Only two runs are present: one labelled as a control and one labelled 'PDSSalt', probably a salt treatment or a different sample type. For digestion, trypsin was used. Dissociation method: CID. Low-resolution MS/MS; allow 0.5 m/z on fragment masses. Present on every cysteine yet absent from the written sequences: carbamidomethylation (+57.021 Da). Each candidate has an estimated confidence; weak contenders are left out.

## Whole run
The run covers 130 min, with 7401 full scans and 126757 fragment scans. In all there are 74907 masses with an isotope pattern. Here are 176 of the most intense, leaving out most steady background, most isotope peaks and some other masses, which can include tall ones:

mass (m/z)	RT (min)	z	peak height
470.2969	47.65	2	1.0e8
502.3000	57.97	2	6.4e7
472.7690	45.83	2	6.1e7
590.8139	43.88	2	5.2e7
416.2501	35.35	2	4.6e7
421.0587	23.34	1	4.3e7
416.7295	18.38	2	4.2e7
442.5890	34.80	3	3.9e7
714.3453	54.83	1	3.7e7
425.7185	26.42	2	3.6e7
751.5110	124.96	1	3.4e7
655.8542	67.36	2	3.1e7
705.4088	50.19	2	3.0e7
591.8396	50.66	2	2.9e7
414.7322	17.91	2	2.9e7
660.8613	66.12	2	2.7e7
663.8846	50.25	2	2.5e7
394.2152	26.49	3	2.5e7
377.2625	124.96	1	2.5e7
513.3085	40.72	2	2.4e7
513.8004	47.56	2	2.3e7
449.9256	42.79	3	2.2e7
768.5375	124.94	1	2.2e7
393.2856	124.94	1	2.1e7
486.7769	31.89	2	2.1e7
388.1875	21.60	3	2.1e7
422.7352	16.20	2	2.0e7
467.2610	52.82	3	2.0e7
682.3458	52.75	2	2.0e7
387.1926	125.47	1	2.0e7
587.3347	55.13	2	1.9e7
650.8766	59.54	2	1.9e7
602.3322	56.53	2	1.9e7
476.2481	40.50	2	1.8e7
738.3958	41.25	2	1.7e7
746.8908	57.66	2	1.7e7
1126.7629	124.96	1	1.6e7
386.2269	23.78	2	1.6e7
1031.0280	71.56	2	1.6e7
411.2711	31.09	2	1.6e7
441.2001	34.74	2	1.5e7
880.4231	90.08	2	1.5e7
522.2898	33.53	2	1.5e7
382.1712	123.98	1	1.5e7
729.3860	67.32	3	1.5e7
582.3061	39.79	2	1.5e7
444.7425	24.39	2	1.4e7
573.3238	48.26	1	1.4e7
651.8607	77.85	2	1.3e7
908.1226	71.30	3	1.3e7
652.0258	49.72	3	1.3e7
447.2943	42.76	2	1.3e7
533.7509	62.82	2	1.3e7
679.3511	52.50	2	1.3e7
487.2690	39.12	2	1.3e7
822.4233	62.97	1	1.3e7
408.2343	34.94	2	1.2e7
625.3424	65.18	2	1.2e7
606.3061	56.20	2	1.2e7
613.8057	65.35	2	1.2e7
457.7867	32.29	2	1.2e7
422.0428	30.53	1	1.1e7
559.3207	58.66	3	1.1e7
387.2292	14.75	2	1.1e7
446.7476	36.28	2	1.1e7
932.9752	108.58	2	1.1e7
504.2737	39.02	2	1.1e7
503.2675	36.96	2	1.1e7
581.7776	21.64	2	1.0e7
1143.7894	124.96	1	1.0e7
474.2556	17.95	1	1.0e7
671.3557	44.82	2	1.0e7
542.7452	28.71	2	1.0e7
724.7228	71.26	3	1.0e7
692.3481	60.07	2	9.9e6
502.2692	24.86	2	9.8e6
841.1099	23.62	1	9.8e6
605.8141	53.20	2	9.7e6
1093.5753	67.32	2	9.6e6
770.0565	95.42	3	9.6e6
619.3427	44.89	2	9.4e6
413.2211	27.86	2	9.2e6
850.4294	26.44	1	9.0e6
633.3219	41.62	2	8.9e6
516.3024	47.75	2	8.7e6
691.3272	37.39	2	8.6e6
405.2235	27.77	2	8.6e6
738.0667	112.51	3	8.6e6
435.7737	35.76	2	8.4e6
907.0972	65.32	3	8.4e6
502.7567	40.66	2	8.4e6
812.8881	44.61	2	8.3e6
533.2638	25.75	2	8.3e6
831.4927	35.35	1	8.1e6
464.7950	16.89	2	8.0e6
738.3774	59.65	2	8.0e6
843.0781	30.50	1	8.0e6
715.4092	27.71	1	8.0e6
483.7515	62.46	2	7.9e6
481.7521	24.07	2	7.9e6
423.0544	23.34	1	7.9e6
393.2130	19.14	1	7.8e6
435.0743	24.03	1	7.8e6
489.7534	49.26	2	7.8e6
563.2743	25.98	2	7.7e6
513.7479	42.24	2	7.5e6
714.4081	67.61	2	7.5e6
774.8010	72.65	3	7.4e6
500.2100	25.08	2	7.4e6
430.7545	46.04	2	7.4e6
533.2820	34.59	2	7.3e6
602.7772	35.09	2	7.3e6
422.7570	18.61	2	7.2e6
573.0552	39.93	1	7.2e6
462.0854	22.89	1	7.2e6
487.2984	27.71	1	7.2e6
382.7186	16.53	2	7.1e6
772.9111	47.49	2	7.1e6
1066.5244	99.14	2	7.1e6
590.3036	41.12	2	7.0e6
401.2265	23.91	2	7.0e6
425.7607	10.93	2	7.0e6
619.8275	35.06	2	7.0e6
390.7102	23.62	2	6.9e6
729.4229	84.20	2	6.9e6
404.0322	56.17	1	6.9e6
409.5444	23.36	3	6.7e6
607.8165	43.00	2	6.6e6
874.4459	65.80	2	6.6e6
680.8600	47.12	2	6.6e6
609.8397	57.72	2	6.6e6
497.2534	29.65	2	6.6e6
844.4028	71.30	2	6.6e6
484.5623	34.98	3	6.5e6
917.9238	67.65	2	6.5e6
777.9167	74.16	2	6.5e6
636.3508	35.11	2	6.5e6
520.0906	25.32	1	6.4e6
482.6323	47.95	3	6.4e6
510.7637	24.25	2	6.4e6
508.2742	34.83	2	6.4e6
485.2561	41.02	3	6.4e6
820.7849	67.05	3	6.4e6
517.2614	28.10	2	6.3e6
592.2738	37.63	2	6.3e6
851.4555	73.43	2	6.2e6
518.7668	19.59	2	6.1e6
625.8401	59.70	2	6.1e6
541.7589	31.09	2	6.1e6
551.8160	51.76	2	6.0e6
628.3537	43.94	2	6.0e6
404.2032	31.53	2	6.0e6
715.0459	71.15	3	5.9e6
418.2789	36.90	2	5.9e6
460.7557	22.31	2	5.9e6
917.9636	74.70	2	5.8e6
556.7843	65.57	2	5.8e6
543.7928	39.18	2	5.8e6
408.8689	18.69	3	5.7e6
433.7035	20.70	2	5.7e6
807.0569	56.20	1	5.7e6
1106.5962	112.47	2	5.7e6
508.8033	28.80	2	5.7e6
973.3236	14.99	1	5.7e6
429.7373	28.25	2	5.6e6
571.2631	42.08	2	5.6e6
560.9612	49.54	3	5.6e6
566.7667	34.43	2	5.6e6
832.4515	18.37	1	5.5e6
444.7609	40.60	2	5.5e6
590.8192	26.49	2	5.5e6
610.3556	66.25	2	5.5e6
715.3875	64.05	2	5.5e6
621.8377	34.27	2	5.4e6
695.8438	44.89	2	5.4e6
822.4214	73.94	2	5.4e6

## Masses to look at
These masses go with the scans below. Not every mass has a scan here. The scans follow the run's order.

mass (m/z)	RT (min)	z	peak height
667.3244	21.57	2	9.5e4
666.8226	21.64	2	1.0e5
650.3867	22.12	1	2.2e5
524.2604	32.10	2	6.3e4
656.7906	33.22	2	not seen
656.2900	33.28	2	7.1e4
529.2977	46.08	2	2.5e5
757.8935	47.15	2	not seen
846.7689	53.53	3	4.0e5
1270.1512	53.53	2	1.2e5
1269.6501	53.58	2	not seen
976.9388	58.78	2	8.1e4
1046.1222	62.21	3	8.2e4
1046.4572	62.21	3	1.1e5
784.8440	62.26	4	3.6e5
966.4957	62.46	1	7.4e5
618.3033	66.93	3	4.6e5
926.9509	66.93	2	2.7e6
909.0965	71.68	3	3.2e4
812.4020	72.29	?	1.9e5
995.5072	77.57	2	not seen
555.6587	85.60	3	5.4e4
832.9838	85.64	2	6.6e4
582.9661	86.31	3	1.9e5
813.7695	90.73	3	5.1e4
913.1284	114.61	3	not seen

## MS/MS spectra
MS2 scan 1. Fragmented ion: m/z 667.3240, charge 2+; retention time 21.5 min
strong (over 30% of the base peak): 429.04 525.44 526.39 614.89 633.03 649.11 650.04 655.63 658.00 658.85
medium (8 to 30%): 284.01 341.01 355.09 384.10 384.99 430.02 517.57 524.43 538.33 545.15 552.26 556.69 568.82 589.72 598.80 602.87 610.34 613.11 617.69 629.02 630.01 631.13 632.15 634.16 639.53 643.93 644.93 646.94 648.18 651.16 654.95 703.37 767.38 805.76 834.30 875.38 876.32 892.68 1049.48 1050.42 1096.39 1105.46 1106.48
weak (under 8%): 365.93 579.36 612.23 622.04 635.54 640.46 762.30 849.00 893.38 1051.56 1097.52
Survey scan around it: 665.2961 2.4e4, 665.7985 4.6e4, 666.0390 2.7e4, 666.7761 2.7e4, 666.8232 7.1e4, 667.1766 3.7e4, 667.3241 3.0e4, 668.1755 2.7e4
Top hit: INTEGDASAAAGQK picked at isotope +1 [0.65]; or none of these [0.35]
Fragment matches: 545.15 -> y6, 610.34 -> y13(2+), 612.23 -> b6-H2O, 613.11 -> b6-NH3, 632.15 -> y7, 658.00 -> precursor-H2O(2+), 703.37 -> y8, 875.38 -> y10, 876.32 -> y10+i, 1105.46 -> y12, 1106.48 -> y12+i

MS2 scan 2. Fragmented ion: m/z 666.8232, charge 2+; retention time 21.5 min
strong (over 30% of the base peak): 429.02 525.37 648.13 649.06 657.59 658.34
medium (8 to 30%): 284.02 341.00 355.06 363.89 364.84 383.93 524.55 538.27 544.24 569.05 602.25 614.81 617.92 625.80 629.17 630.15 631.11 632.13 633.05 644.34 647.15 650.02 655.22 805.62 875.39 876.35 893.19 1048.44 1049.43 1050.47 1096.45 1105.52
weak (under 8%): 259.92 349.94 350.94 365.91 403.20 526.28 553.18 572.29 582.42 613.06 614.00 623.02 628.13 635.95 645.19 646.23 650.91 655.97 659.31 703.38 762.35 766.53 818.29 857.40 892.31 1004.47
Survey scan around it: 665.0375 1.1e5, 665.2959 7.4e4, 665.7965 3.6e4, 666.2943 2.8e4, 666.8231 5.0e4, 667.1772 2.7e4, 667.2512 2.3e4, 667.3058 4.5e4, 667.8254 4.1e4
Top hit: INTEGDASAAAGQK [0.85]; or none of these [0.15]
Fragment matches: 403.20 -> y4, 553.18 -> y12(2+), 602.25 -> a6, 613.06 -> b6-NH3, 632.13 -> y7, 657.59 -> precursor-H2O(2+), 703.38 -> y8, 818.29 -> y9, 857.40 -> y10-H2O, 875.39 -> y10, 876.35 -> y10+i, 1004.47 -> y11, 1105.52 -> y12

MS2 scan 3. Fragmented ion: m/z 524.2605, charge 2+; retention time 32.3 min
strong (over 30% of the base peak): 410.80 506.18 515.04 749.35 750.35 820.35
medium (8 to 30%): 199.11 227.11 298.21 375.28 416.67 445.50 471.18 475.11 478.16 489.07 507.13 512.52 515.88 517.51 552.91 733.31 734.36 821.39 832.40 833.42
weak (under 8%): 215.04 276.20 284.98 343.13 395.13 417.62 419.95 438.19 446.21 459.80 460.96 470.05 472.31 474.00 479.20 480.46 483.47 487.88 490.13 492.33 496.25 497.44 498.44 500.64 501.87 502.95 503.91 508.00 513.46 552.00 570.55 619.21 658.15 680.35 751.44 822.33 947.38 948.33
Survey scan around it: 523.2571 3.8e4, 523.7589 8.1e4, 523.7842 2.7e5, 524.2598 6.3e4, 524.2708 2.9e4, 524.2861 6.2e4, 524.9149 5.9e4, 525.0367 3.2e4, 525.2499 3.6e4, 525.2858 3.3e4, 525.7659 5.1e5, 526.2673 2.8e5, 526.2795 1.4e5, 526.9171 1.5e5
Top hit: VDVNDDLTR picked at isotope +1 [0.99]
Fragment matches: 215.04 -> b2, 276.20 -> y2, 416.67 -> y7(2+), 515.04 -> precursor-H2O(2+), 619.21 -> y5, 658.15 -> b6, 733.31 -> y6, 734.36 -> y6+i, 832.40 -> y7, 833.42 -> y7+i, 947.38 -> y8

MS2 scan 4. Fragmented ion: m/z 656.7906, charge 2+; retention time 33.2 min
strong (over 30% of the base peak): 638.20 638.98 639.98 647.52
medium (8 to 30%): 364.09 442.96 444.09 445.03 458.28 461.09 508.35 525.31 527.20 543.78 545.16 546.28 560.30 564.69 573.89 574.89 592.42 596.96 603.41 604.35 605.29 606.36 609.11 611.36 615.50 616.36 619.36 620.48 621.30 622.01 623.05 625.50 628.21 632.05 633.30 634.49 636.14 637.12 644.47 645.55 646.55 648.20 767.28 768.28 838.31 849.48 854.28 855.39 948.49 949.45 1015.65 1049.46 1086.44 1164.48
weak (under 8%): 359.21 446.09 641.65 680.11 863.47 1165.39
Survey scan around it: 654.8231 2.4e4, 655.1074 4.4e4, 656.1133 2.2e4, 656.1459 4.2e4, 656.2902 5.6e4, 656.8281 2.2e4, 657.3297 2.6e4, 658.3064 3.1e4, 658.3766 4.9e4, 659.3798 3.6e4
Top hit: LVSSASSGCVTDE picked at isotope +1 [0.99]
Fragment matches: 359.21 -> a4, 364.09 -> y3, 458.28 -> b5, 527.20 -> b6-H2O, 545.16 -> b6, 647.52 -> precursor-H2O(2+), 680.11 -> y6, 767.28 -> y7, 768.28 -> y7+i, 849.48 -> b9, 854.28 -> y8, 855.39 -> y8+i, 948.49 -> b10, 949.45 -> b10+i, 1049.46 -> b11, 1164.48 -> b12, 1165.39 -> b12+i

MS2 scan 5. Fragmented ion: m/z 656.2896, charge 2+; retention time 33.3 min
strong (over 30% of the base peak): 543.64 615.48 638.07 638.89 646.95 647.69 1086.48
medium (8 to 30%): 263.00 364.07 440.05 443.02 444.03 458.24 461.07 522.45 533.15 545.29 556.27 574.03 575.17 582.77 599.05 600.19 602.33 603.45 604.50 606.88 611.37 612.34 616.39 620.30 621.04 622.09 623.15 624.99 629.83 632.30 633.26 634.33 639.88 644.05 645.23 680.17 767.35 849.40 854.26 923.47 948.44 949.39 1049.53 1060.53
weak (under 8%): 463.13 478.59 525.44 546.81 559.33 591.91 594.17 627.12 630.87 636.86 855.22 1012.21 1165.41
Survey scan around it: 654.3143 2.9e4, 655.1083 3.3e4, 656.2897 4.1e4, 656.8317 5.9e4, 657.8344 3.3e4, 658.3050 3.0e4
Top hit: LVSSASSGCVTDE [0.99]
Fragment matches: 263.00 -> y2, 364.07 -> y3, 458.24 -> b5, 463.13 -> y4, 545.29 -> b6, 623.15 -> y5, 632.30 -> b7, 646.95 -> precursor-H2O(2+), 680.17 -> y6, 767.35 -> y7, 849.40 -> b9, 854.26 -> y8, 855.22 -> y8+i, 948.44 -> b10, 949.39 -> b10+i, 1049.53 -> b11

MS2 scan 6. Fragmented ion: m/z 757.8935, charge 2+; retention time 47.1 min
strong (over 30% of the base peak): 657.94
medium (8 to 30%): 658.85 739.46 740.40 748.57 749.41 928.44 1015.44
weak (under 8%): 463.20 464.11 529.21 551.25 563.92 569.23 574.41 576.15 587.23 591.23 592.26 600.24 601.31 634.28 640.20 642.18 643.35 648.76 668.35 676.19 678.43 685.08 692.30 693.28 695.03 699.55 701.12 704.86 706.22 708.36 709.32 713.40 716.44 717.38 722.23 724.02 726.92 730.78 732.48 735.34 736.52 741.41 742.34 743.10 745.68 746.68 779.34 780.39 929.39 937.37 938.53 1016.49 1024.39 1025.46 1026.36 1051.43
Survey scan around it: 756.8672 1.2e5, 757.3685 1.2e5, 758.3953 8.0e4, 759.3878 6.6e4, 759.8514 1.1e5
Top hit: SLPTTSPLDNSNLR [0.40]; or none of these [0.60]
Fragment matches: 569.23 -> b6-H2O, 587.23 -> b6, 657.94 -> y12(2+), 748.57 -> precursor-H2O(2+), 928.44 -> y8, 929.39 -> y8+i, 1015.44 -> y9, 1016.49 -> y9+i

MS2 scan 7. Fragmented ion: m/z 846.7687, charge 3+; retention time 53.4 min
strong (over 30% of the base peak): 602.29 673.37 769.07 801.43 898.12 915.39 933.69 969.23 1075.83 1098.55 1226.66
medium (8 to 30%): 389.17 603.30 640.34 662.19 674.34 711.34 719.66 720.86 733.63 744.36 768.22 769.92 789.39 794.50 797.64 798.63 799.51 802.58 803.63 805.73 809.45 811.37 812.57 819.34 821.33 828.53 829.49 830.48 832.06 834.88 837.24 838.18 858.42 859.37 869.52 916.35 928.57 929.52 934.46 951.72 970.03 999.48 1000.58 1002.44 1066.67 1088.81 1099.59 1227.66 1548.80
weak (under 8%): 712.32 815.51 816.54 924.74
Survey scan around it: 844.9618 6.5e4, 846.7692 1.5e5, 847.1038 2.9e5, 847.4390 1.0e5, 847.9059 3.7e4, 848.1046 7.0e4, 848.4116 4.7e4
Top hit: FAAVPSGGGAIAVGAPAAASGGGAAPAAESK [0.90]
Fragment matches: 389.17 -> b4, 602.29 -> y6, 603.30 -> y6+i, 662.19 -> b16(2+), 673.37 -> y7, 674.34 -> y7+i, 733.63 -> b18(2+), 744.36 -> y8 or b9, 769.07 -> b19(2+), 801.43 -> y9, 802.58 -> y9+i, 803.63 -> b20-H2O(2+), 812.57 -> b20(2+), 815.51 -> b10, 832.06 -> b21-H2O(2+), 858.42 -> y10, 859.37 -> y10+i, 869.52 -> b22(2+), 898.12 -> y22(2+) or b23(2+), 915.39 -> y11, 916.35 -> y11+i, 924.74 -> b24-H2O(2+), 928.57 -> b11, 929.52 -> b11+i, 933.69 -> b24(2+), 969.23 -> b25(2+), 999.48 -> b12, 1000.58 -> b12+i, 1002.44 -> y12, 1066.67 -> y27-H2O(2+), 1075.83 -> y27(2+), 1088.81 -> b28(2+), 1098.55 -> b13, 1099.59 -> b13+i, 1226.66 -> b15, 1227.66 -> b15+i

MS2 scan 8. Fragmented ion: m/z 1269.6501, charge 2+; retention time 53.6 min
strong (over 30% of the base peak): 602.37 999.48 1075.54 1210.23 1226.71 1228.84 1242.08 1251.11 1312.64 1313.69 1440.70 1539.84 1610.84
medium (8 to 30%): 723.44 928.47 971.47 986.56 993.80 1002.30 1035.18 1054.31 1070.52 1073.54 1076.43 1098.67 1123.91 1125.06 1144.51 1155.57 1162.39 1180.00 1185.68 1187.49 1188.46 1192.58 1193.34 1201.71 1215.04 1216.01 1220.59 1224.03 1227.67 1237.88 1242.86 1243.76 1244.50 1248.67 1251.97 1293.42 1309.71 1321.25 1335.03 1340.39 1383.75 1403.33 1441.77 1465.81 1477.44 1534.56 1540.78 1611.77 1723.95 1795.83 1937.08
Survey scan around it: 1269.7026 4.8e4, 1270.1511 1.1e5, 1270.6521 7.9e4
The same neutral mass as scan 7, in a different charge state and at about the same time. Recurring here: scan 7's b11, b12, b13, b15, y6 and y27(2+).
Top hit: FAAVPSGGGAIAVGAPAAASGGGAAPAAESK [0.90]
Fragment matches: 602.37 -> y6, 928.47 -> b11, 971.47 -> a12, 999.48 -> b12, 1070.52 -> a13, 1073.54 -> y13, 1075.54 -> y27(2+), 1098.67 -> b13, 1144.51 -> y14, 1155.57 -> b14, 1226.71 -> b15, 1227.67 -> b15+i, 1312.64 -> y16, 1313.69 -> y16+i, 1383.75 -> y17, 1440.70 -> y18, 1441.77 -> y18+i, 1465.81 -> b18, 1539.84 -> y19, 1540.78 -> y19+i, 1610.84 -> y20, 1611.77 -> y20+i, 1723.95 -> y21, 1937.08 -> b25

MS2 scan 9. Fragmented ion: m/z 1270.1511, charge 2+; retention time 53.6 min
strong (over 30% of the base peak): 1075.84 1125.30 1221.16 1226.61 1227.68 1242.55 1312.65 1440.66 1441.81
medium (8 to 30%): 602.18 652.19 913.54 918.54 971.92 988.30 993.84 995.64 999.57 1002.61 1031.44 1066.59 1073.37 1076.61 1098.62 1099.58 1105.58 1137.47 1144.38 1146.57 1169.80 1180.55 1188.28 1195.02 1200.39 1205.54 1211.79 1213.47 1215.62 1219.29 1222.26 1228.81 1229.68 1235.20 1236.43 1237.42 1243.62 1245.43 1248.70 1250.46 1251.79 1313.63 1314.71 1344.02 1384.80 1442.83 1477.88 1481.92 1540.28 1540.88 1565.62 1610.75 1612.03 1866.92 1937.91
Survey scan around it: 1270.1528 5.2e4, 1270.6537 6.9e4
Top hit: FAAVPSGGGAIAVGAPAAASGGGAAPAAESK picked at isotope +1 [0.90]
Fragment matches: 602.18 -> y6, 999.57 -> b12, 1002.61 -> y12, 1075.84 -> y27(2+), 1098.62 -> b13, 1125.30 -> y28(2+), 1215.62 -> y15, 1226.61 -> b15, 1227.68 -> b15+i, 1312.65 -> y16, 1313.63 -> y16+i, 1440.66 -> y18, 1610.75 -> y20

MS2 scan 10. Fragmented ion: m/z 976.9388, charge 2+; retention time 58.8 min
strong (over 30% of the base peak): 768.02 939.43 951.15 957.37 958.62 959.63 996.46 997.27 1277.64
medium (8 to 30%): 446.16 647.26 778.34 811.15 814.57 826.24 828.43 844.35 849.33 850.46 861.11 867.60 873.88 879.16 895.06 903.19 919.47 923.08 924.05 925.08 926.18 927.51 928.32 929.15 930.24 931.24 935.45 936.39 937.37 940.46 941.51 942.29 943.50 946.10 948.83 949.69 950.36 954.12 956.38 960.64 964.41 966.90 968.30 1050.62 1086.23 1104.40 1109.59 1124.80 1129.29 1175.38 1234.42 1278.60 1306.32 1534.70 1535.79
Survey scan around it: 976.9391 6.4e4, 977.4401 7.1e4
Top hit: ESDSPCPAIFAMSNPTTK [0.99]
Fragment matches: 446.16 -> y4, 647.26 -> y6, 768.02 -> y14(2+), 778.34 -> y7, 826.24 -> b8-H2O, 844.35 -> b8, 849.33 -> y8, 939.43 -> b9-H2O, 940.46 -> b9-H2O+i, 957.37 -> b9, 996.46 -> y9, 997.27 -> y9+i, 1104.40 -> b10, 1109.59 -> y10, 1175.38 -> b11, 1277.64 -> y12, 1278.60 -> y12+i, 1534.70 -> y14, 1535.79 -> y14+i

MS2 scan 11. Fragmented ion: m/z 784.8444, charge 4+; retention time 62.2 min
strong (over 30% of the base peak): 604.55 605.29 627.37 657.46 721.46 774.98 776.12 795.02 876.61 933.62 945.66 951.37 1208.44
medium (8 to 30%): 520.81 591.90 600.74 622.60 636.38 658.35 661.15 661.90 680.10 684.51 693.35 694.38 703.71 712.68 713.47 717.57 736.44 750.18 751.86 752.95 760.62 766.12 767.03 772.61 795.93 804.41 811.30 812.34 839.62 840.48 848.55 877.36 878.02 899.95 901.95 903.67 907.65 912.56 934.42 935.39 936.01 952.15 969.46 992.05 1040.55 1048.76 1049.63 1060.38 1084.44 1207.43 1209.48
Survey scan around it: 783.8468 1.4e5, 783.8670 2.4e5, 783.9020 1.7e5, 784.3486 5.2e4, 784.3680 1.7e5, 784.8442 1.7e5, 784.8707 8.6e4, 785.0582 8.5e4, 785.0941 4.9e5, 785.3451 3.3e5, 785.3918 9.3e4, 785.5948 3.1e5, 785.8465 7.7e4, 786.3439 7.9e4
Top hit: DGLMATHDEETANYFQGTDVHCVLCPR [0.99]
Fragment matches: 600.74 -> b11(2+), 636.38 -> b12(2+), 657.46 -> y11(2+), 693.35 -> b13(2+), 721.46 -> y12(2+), 774.98 -> b14(2+), 795.02 -> y13(2+), 804.41 -> y6, 848.55 -> b15(2+), 876.61 -> y14(2+), 912.56 -> b16(2+), 933.62 -> y15(2+), 951.37 -> y24(3+), 1040.55 -> y8

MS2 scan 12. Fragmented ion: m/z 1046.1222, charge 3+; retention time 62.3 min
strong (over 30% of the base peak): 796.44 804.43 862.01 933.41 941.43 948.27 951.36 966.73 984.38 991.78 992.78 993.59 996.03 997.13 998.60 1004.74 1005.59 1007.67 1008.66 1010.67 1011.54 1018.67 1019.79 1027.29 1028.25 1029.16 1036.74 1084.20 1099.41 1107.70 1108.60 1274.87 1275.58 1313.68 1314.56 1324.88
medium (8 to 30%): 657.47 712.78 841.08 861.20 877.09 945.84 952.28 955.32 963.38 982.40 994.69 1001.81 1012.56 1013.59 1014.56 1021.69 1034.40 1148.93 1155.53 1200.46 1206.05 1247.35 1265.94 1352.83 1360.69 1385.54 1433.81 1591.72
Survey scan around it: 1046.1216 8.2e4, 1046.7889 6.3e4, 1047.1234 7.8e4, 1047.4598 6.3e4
Same neutral mass as scan 11, in a different charge state and at about the same time. The peaks in common include scan 11's y6, y11(2+), y15(2+) and y24(3+).
Top hit: DGLMATHDEETANYFQGTDVHCVLCPR [0.99]
Fragment matches: 657.47 -> y11(2+), 804.43 -> y6, 933.41 -> y15(2+), 941.43 -> y7, 951.36 -> y24(3+), 991.78 -> b18(2+), 1084.20 -> y18(2+), 1099.41 -> b10, 1148.93 -> y19(2+), 1155.53 -> y9, 1200.46 -> b11, 1206.05 -> y20(2+), 1247.35 -> b22(2+), 1274.87 -> y21(2+), 1313.68 -> y11, 1314.56 -> y11+i, 1324.88 -> y22(2+), 1360.69 -> y23(2+), 1385.54 -> b13

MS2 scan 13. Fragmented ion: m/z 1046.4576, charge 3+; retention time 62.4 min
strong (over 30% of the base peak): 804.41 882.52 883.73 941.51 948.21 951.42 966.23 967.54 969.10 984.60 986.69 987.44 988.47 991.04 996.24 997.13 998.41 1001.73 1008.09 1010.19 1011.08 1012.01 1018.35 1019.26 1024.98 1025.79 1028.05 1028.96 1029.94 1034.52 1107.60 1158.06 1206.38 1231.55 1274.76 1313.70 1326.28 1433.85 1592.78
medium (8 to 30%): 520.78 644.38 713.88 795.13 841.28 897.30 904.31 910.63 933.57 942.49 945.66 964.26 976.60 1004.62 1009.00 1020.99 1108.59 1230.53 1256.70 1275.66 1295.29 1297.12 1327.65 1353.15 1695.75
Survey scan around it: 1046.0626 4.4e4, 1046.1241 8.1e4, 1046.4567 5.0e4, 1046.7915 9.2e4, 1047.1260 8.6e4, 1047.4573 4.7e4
Top hit: DGLMATHDEETANYFQGTDVHCVLCPR picked at isotope +1 [0.99]
Fragment matches: 520.78 -> y8(2+), 644.38 -> y5, 795.13 -> y13(2+), 804.41 -> y6, 841.28 -> b8, 933.57 -> y15(2+), 941.51 -> y7, 942.49 -> y7+i, 951.42 -> y24(3+), 969.10 -> y16(2+), 1008.09 -> y26(3+), 1206.38 -> y20(2+), 1256.70 -> y10, 1274.76 -> y21(2+), 1313.70 -> y11, 1353.15 -> b24(2+), 1695.75 -> b15

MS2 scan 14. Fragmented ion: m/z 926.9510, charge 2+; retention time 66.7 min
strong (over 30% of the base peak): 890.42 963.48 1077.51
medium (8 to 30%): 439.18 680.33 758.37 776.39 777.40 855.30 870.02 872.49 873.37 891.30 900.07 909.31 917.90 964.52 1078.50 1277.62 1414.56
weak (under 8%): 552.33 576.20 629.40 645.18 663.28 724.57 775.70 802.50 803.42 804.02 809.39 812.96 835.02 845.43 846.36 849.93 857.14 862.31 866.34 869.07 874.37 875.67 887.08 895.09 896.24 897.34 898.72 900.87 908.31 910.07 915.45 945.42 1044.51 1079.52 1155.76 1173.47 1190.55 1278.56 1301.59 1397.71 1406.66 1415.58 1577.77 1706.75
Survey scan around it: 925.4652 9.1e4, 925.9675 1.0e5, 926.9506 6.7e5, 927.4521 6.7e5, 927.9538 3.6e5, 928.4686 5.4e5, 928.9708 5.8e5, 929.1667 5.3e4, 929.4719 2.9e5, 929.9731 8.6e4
Top hit: ALDFESLNPGEQIYEK [0.99]
Fragment matches: 439.18 -> y3, 552.33 -> y4, 576.20 -> b5, 645.18 -> b6-H2O, 680.33 -> y5, 758.37 -> b7-H2O, 776.39 -> b7, 809.39 -> y6, 835.02 -> y14(2+), 866.34 -> y7, 872.49 -> b8-H2O, 873.37 -> b8-NH3, 874.37 -> b8-NH3+i, 890.42 -> b8, 891.30 -> b8+i, 917.90 -> precursor-H2O(2+), 945.42 -> y8-H2O, 963.48 -> y8, 964.52 -> y8+i, 1044.51 -> b10, 1077.51 -> y9, 1078.50 -> y9+i, 1173.47 -> b11, 1190.55 -> y10, 1277.62 -> y11, 1278.56 -> y11+i, 1301.59 -> b12, 1397.71 -> b13-NH3, 1406.66 -> y12, 1414.56 -> b13, 1415.58 -> b13+i, 1577.77 -> b14, 1706.75 -> b15

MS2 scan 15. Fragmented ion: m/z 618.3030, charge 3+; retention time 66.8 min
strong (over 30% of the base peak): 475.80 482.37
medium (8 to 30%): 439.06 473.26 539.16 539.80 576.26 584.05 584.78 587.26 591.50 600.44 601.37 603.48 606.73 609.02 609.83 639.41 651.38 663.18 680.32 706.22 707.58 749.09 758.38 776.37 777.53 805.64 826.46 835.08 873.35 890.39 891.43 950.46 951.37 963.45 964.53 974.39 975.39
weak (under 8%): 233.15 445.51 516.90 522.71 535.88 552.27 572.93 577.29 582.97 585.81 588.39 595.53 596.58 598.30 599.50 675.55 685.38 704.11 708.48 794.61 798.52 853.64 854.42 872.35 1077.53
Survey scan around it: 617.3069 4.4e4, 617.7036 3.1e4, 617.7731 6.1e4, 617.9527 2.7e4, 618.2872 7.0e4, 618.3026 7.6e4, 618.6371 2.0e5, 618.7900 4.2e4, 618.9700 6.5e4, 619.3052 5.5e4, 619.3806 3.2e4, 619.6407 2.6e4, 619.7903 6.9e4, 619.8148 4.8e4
Same neutral mass as scan 14, at another charge and at about the same time. Shared peaks include that scan's b7, b8, y3, y4, y5, y8, y9 and y14(2+).
Top hit: ALDFESLNPGEQIYEK [0.99]
Fragment matches: 439.06 -> y3, 473.26 -> y8-H2O(2+), 482.37 -> y8(2+), 522.71 -> b10(2+), 539.16 -> y9(2+), 552.27 -> y4, 576.26 -> b5, 639.41 -> y11(2+), 651.38 -> b12(2+), 663.18 -> b6, 680.32 -> y5, 704.11 -> y12(2+), 758.38 -> b7-H2O, 776.37 -> b7, 835.08 -> y14(2+), 872.35 -> b8-H2O, 890.39 -> b8, 963.45 -> y8, 964.53 -> y8+i, 1077.53 -> y9

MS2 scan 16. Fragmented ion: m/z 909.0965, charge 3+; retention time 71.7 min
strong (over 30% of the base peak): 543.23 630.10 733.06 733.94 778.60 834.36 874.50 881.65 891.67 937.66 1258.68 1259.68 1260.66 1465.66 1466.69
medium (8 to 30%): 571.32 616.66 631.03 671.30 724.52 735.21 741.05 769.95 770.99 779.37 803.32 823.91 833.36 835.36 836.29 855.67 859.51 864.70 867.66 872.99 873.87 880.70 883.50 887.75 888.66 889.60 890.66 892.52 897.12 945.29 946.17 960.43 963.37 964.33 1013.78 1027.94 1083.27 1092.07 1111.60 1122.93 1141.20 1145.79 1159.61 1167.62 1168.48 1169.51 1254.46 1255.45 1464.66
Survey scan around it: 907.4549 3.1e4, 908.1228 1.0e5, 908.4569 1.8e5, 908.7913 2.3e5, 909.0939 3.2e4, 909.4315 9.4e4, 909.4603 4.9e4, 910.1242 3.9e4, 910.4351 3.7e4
Top hit: MSLLPNQQAADEELSTYYQPGVDR [0.90]
Fragment matches: 543.23 -> y5, 671.30 -> y6, 770.99 -> b14(2+), 778.60 -> y13(2+), 834.36 -> y7, 835.36 -> y7+i, 937.66 -> b17-H2O(2+), 1027.94 -> b18(2+), 1092.07 -> b19(2+), 1141.20 -> y20(2+), 1167.62 -> y10-H2O, 1254.46 -> y22(2+)

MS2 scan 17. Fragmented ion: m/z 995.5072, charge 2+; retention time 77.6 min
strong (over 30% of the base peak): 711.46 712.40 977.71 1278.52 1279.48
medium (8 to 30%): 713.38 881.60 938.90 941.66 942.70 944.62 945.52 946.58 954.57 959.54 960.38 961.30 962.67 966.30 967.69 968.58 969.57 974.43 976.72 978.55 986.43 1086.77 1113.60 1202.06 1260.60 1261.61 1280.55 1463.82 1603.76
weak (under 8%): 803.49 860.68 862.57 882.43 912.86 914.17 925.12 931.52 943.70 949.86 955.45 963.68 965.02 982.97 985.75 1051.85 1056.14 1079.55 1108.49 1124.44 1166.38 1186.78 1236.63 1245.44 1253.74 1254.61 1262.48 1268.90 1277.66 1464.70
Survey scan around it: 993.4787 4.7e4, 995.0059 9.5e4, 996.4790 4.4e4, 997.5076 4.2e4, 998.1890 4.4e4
Top hit: VTFEWDDSQGIPGAVLVR picked at isotope +1 [0.40]; or none of these [0.60]
Fragment matches: 711.46 -> y7, 712.40 -> y7+i, 881.60 -> y9, 945.52 -> y17(2+), 1079.55 -> y11-NH3, 1108.49 -> b9, 1260.60 -> b11-H2O, 1261.61 -> b11-NH3, 1262.48 -> b11-NH3+i, 1278.52 -> b11, 1279.48 -> b11+i

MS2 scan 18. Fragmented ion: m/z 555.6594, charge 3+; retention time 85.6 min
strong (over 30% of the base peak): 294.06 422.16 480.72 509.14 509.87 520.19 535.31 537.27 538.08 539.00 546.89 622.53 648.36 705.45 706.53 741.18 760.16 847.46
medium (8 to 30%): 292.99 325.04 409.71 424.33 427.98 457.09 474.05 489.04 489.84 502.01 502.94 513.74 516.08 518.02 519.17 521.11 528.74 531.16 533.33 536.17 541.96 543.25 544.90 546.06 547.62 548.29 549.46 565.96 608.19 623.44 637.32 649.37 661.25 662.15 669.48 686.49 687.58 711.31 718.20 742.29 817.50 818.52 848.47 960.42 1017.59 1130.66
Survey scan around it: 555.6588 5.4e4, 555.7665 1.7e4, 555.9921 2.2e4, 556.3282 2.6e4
Top hit: LAVTYLGELGLLQFK [0.99]
Fragment matches: 294.06 -> y2, 409.71 -> y7(2+), 422.16 -> y3, 424.33 -> b8(2+), 480.72 -> b9(2+), 509.14 -> b10(2+), 535.31 -> y4, 536.17 -> y4+i, 548.29 -> b5, 565.96 -> b11(2+), 622.53 -> b12(2+), 648.36 -> y5, 649.37 -> y5+i, 686.49 -> b13(2+), 705.45 -> y6, 706.53 -> y6+i, 741.18 -> y13(2+), 760.16 -> b14(2+), 847.46 -> b8, 848.47 -> b8+i, 1017.59 -> b10, 1130.66 -> b11

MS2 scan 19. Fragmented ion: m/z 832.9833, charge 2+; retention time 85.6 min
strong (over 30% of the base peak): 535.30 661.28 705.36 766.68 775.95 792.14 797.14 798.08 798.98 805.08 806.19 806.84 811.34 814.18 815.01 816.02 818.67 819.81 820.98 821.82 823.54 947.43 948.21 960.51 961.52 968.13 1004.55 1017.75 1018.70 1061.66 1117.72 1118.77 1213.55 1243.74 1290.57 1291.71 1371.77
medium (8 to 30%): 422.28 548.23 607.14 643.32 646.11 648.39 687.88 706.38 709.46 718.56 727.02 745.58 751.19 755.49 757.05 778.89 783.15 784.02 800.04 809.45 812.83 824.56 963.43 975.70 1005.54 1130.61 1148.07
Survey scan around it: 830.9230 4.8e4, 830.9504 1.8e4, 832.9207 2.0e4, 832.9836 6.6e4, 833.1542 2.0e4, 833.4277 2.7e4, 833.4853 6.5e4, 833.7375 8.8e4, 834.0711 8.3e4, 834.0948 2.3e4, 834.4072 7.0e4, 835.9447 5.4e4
The same neutral mass as scan 18, at another charge and at about the same time. Recurring here: scan 18's b5, b11, y3, y4, y5 and y6.
Top hit: LAVTYLGELGLLQFK [0.99]
Fragment matches: 422.28 -> y3, 535.30 -> y4, 548.23 -> b5, 643.32 -> b6-H2O, 648.39 -> y5, 661.28 -> b6, 705.36 -> y6, 706.38 -> y6+i, 718.56 -> b7, 818.67 -> y7, 819.81 -> y7+i, 947.43 -> y8, 960.51 -> b9, 1004.55 -> y9, 1005.54 -> y9+i, 1117.72 -> y10, 1118.77 -> y10+i, 1130.61 -> b11, 1243.74 -> b12, 1371.77 -> b13

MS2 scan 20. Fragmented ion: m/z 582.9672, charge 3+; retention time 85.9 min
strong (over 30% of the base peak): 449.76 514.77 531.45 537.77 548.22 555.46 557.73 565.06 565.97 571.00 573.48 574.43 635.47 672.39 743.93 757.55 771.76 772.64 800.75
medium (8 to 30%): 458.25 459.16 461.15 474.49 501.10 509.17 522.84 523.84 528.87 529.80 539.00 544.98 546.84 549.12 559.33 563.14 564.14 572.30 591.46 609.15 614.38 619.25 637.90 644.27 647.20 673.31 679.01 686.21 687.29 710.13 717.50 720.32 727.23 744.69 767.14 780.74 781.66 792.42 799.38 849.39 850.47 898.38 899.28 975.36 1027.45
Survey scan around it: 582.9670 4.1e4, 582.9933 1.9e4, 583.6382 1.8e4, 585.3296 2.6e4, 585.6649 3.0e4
Top hit: ADWELALVETASNLSK [0.99]
Fragment matches: 449.76 -> b8(2+), 461.15 -> y4, 531.45 -> y10(2+), 548.22 -> y5, 565.06 -> b10(2+), 619.25 -> y6, 686.21 -> b6, 720.32 -> y7, 757.55 -> b14(2+), 799.38 -> b7, 800.75 -> b15(2+), 849.39 -> y8, 898.38 -> b8, 899.28 -> b8+i, 1027.45 -> b9

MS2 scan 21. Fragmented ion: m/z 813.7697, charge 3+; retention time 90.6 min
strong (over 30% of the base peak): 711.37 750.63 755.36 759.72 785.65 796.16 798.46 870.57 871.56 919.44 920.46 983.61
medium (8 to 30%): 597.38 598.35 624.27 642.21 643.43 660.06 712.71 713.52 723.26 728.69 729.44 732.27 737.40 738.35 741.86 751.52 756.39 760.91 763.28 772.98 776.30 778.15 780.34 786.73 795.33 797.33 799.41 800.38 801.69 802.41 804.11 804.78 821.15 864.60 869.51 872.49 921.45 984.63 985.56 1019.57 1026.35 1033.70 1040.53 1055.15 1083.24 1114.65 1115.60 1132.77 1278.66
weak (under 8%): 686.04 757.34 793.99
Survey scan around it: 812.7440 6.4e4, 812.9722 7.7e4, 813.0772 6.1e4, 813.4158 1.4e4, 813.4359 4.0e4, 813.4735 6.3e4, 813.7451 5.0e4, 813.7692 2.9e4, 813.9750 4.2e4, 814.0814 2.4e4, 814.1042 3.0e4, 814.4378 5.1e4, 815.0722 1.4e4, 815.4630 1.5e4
Top hit: AGATSTYASTDFILGLASNPLLVR picked at isotope +1 [0.90]
Fragment matches: 597.38 -> y5, 598.35 -> y5+i, 711.37 -> y6, 723.26 -> b8, 785.65 -> b16(2+), 798.46 -> y7, 799.41 -> y7+i, 821.15 -> b17(2+), 864.60 -> b18(2+), 869.51 -> y8, 1083.24 -> b22(2+), 1132.77 -> b23(2+)

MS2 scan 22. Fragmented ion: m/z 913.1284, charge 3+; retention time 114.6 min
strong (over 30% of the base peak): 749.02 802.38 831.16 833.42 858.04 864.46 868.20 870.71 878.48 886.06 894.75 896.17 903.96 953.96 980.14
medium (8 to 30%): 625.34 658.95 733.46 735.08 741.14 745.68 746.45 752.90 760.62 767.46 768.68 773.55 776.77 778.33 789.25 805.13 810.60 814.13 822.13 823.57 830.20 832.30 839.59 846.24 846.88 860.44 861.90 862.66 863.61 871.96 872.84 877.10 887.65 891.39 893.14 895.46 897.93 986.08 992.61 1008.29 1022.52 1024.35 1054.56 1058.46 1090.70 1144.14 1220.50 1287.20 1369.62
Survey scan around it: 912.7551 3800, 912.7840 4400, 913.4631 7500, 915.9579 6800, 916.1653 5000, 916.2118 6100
Top hit: unknown

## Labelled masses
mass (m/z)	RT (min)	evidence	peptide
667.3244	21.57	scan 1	INTEGDASAAAGQK picked at isotope +1 (uncertain)
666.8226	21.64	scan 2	INTEGDASAAAGQK
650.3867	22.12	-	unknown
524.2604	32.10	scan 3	VDVNDDLTR picked at isotope +1
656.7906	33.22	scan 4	LVSSASSGCVTDE picked at isotope +1
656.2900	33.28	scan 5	LVSSASSGCVTDE
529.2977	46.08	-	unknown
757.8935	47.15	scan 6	SLPTTSPLDNSNLR (only a guess)
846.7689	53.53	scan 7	FAAVPSGGGAIAVGAPAAASGGGAAPAAESK
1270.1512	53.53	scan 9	FAAVPSGGGAIAVGAPAAASGGGAAPAAESK picked at isotope +1
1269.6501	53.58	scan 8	FAAVPSGGGAIAVGAPAAASGGGAAPAAESK
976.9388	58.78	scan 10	ESDSPCPAIFAMSNPTTK
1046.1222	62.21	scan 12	DGLMATHDEETANYFQGTDVHCVLCPR
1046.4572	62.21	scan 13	DGLMATHDEETANYFQGTDVHCVLCPR picked at isotope +1
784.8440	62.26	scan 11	DGLMATHDEETANYFQGTDVHCVLCPR
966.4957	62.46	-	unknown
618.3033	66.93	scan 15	ALDFESLNPGEQIYEK
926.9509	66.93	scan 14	ALDFESLNPGEQIYEK
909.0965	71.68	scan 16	MSLLPNQQAADEELSTYYQPGVDR
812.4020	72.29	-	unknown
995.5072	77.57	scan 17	VTFEWDDSQGIPGAVLVR picked at isotope +1 (only a guess)
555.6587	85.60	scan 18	LAVTYLGELGLLQFK
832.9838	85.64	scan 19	LAVTYLGELGLLQFK
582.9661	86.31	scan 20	ADWELALVETASNLSK
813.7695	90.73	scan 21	AGATSTYASTDFILGLASNPLLVR picked at isotope +1
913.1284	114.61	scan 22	unknown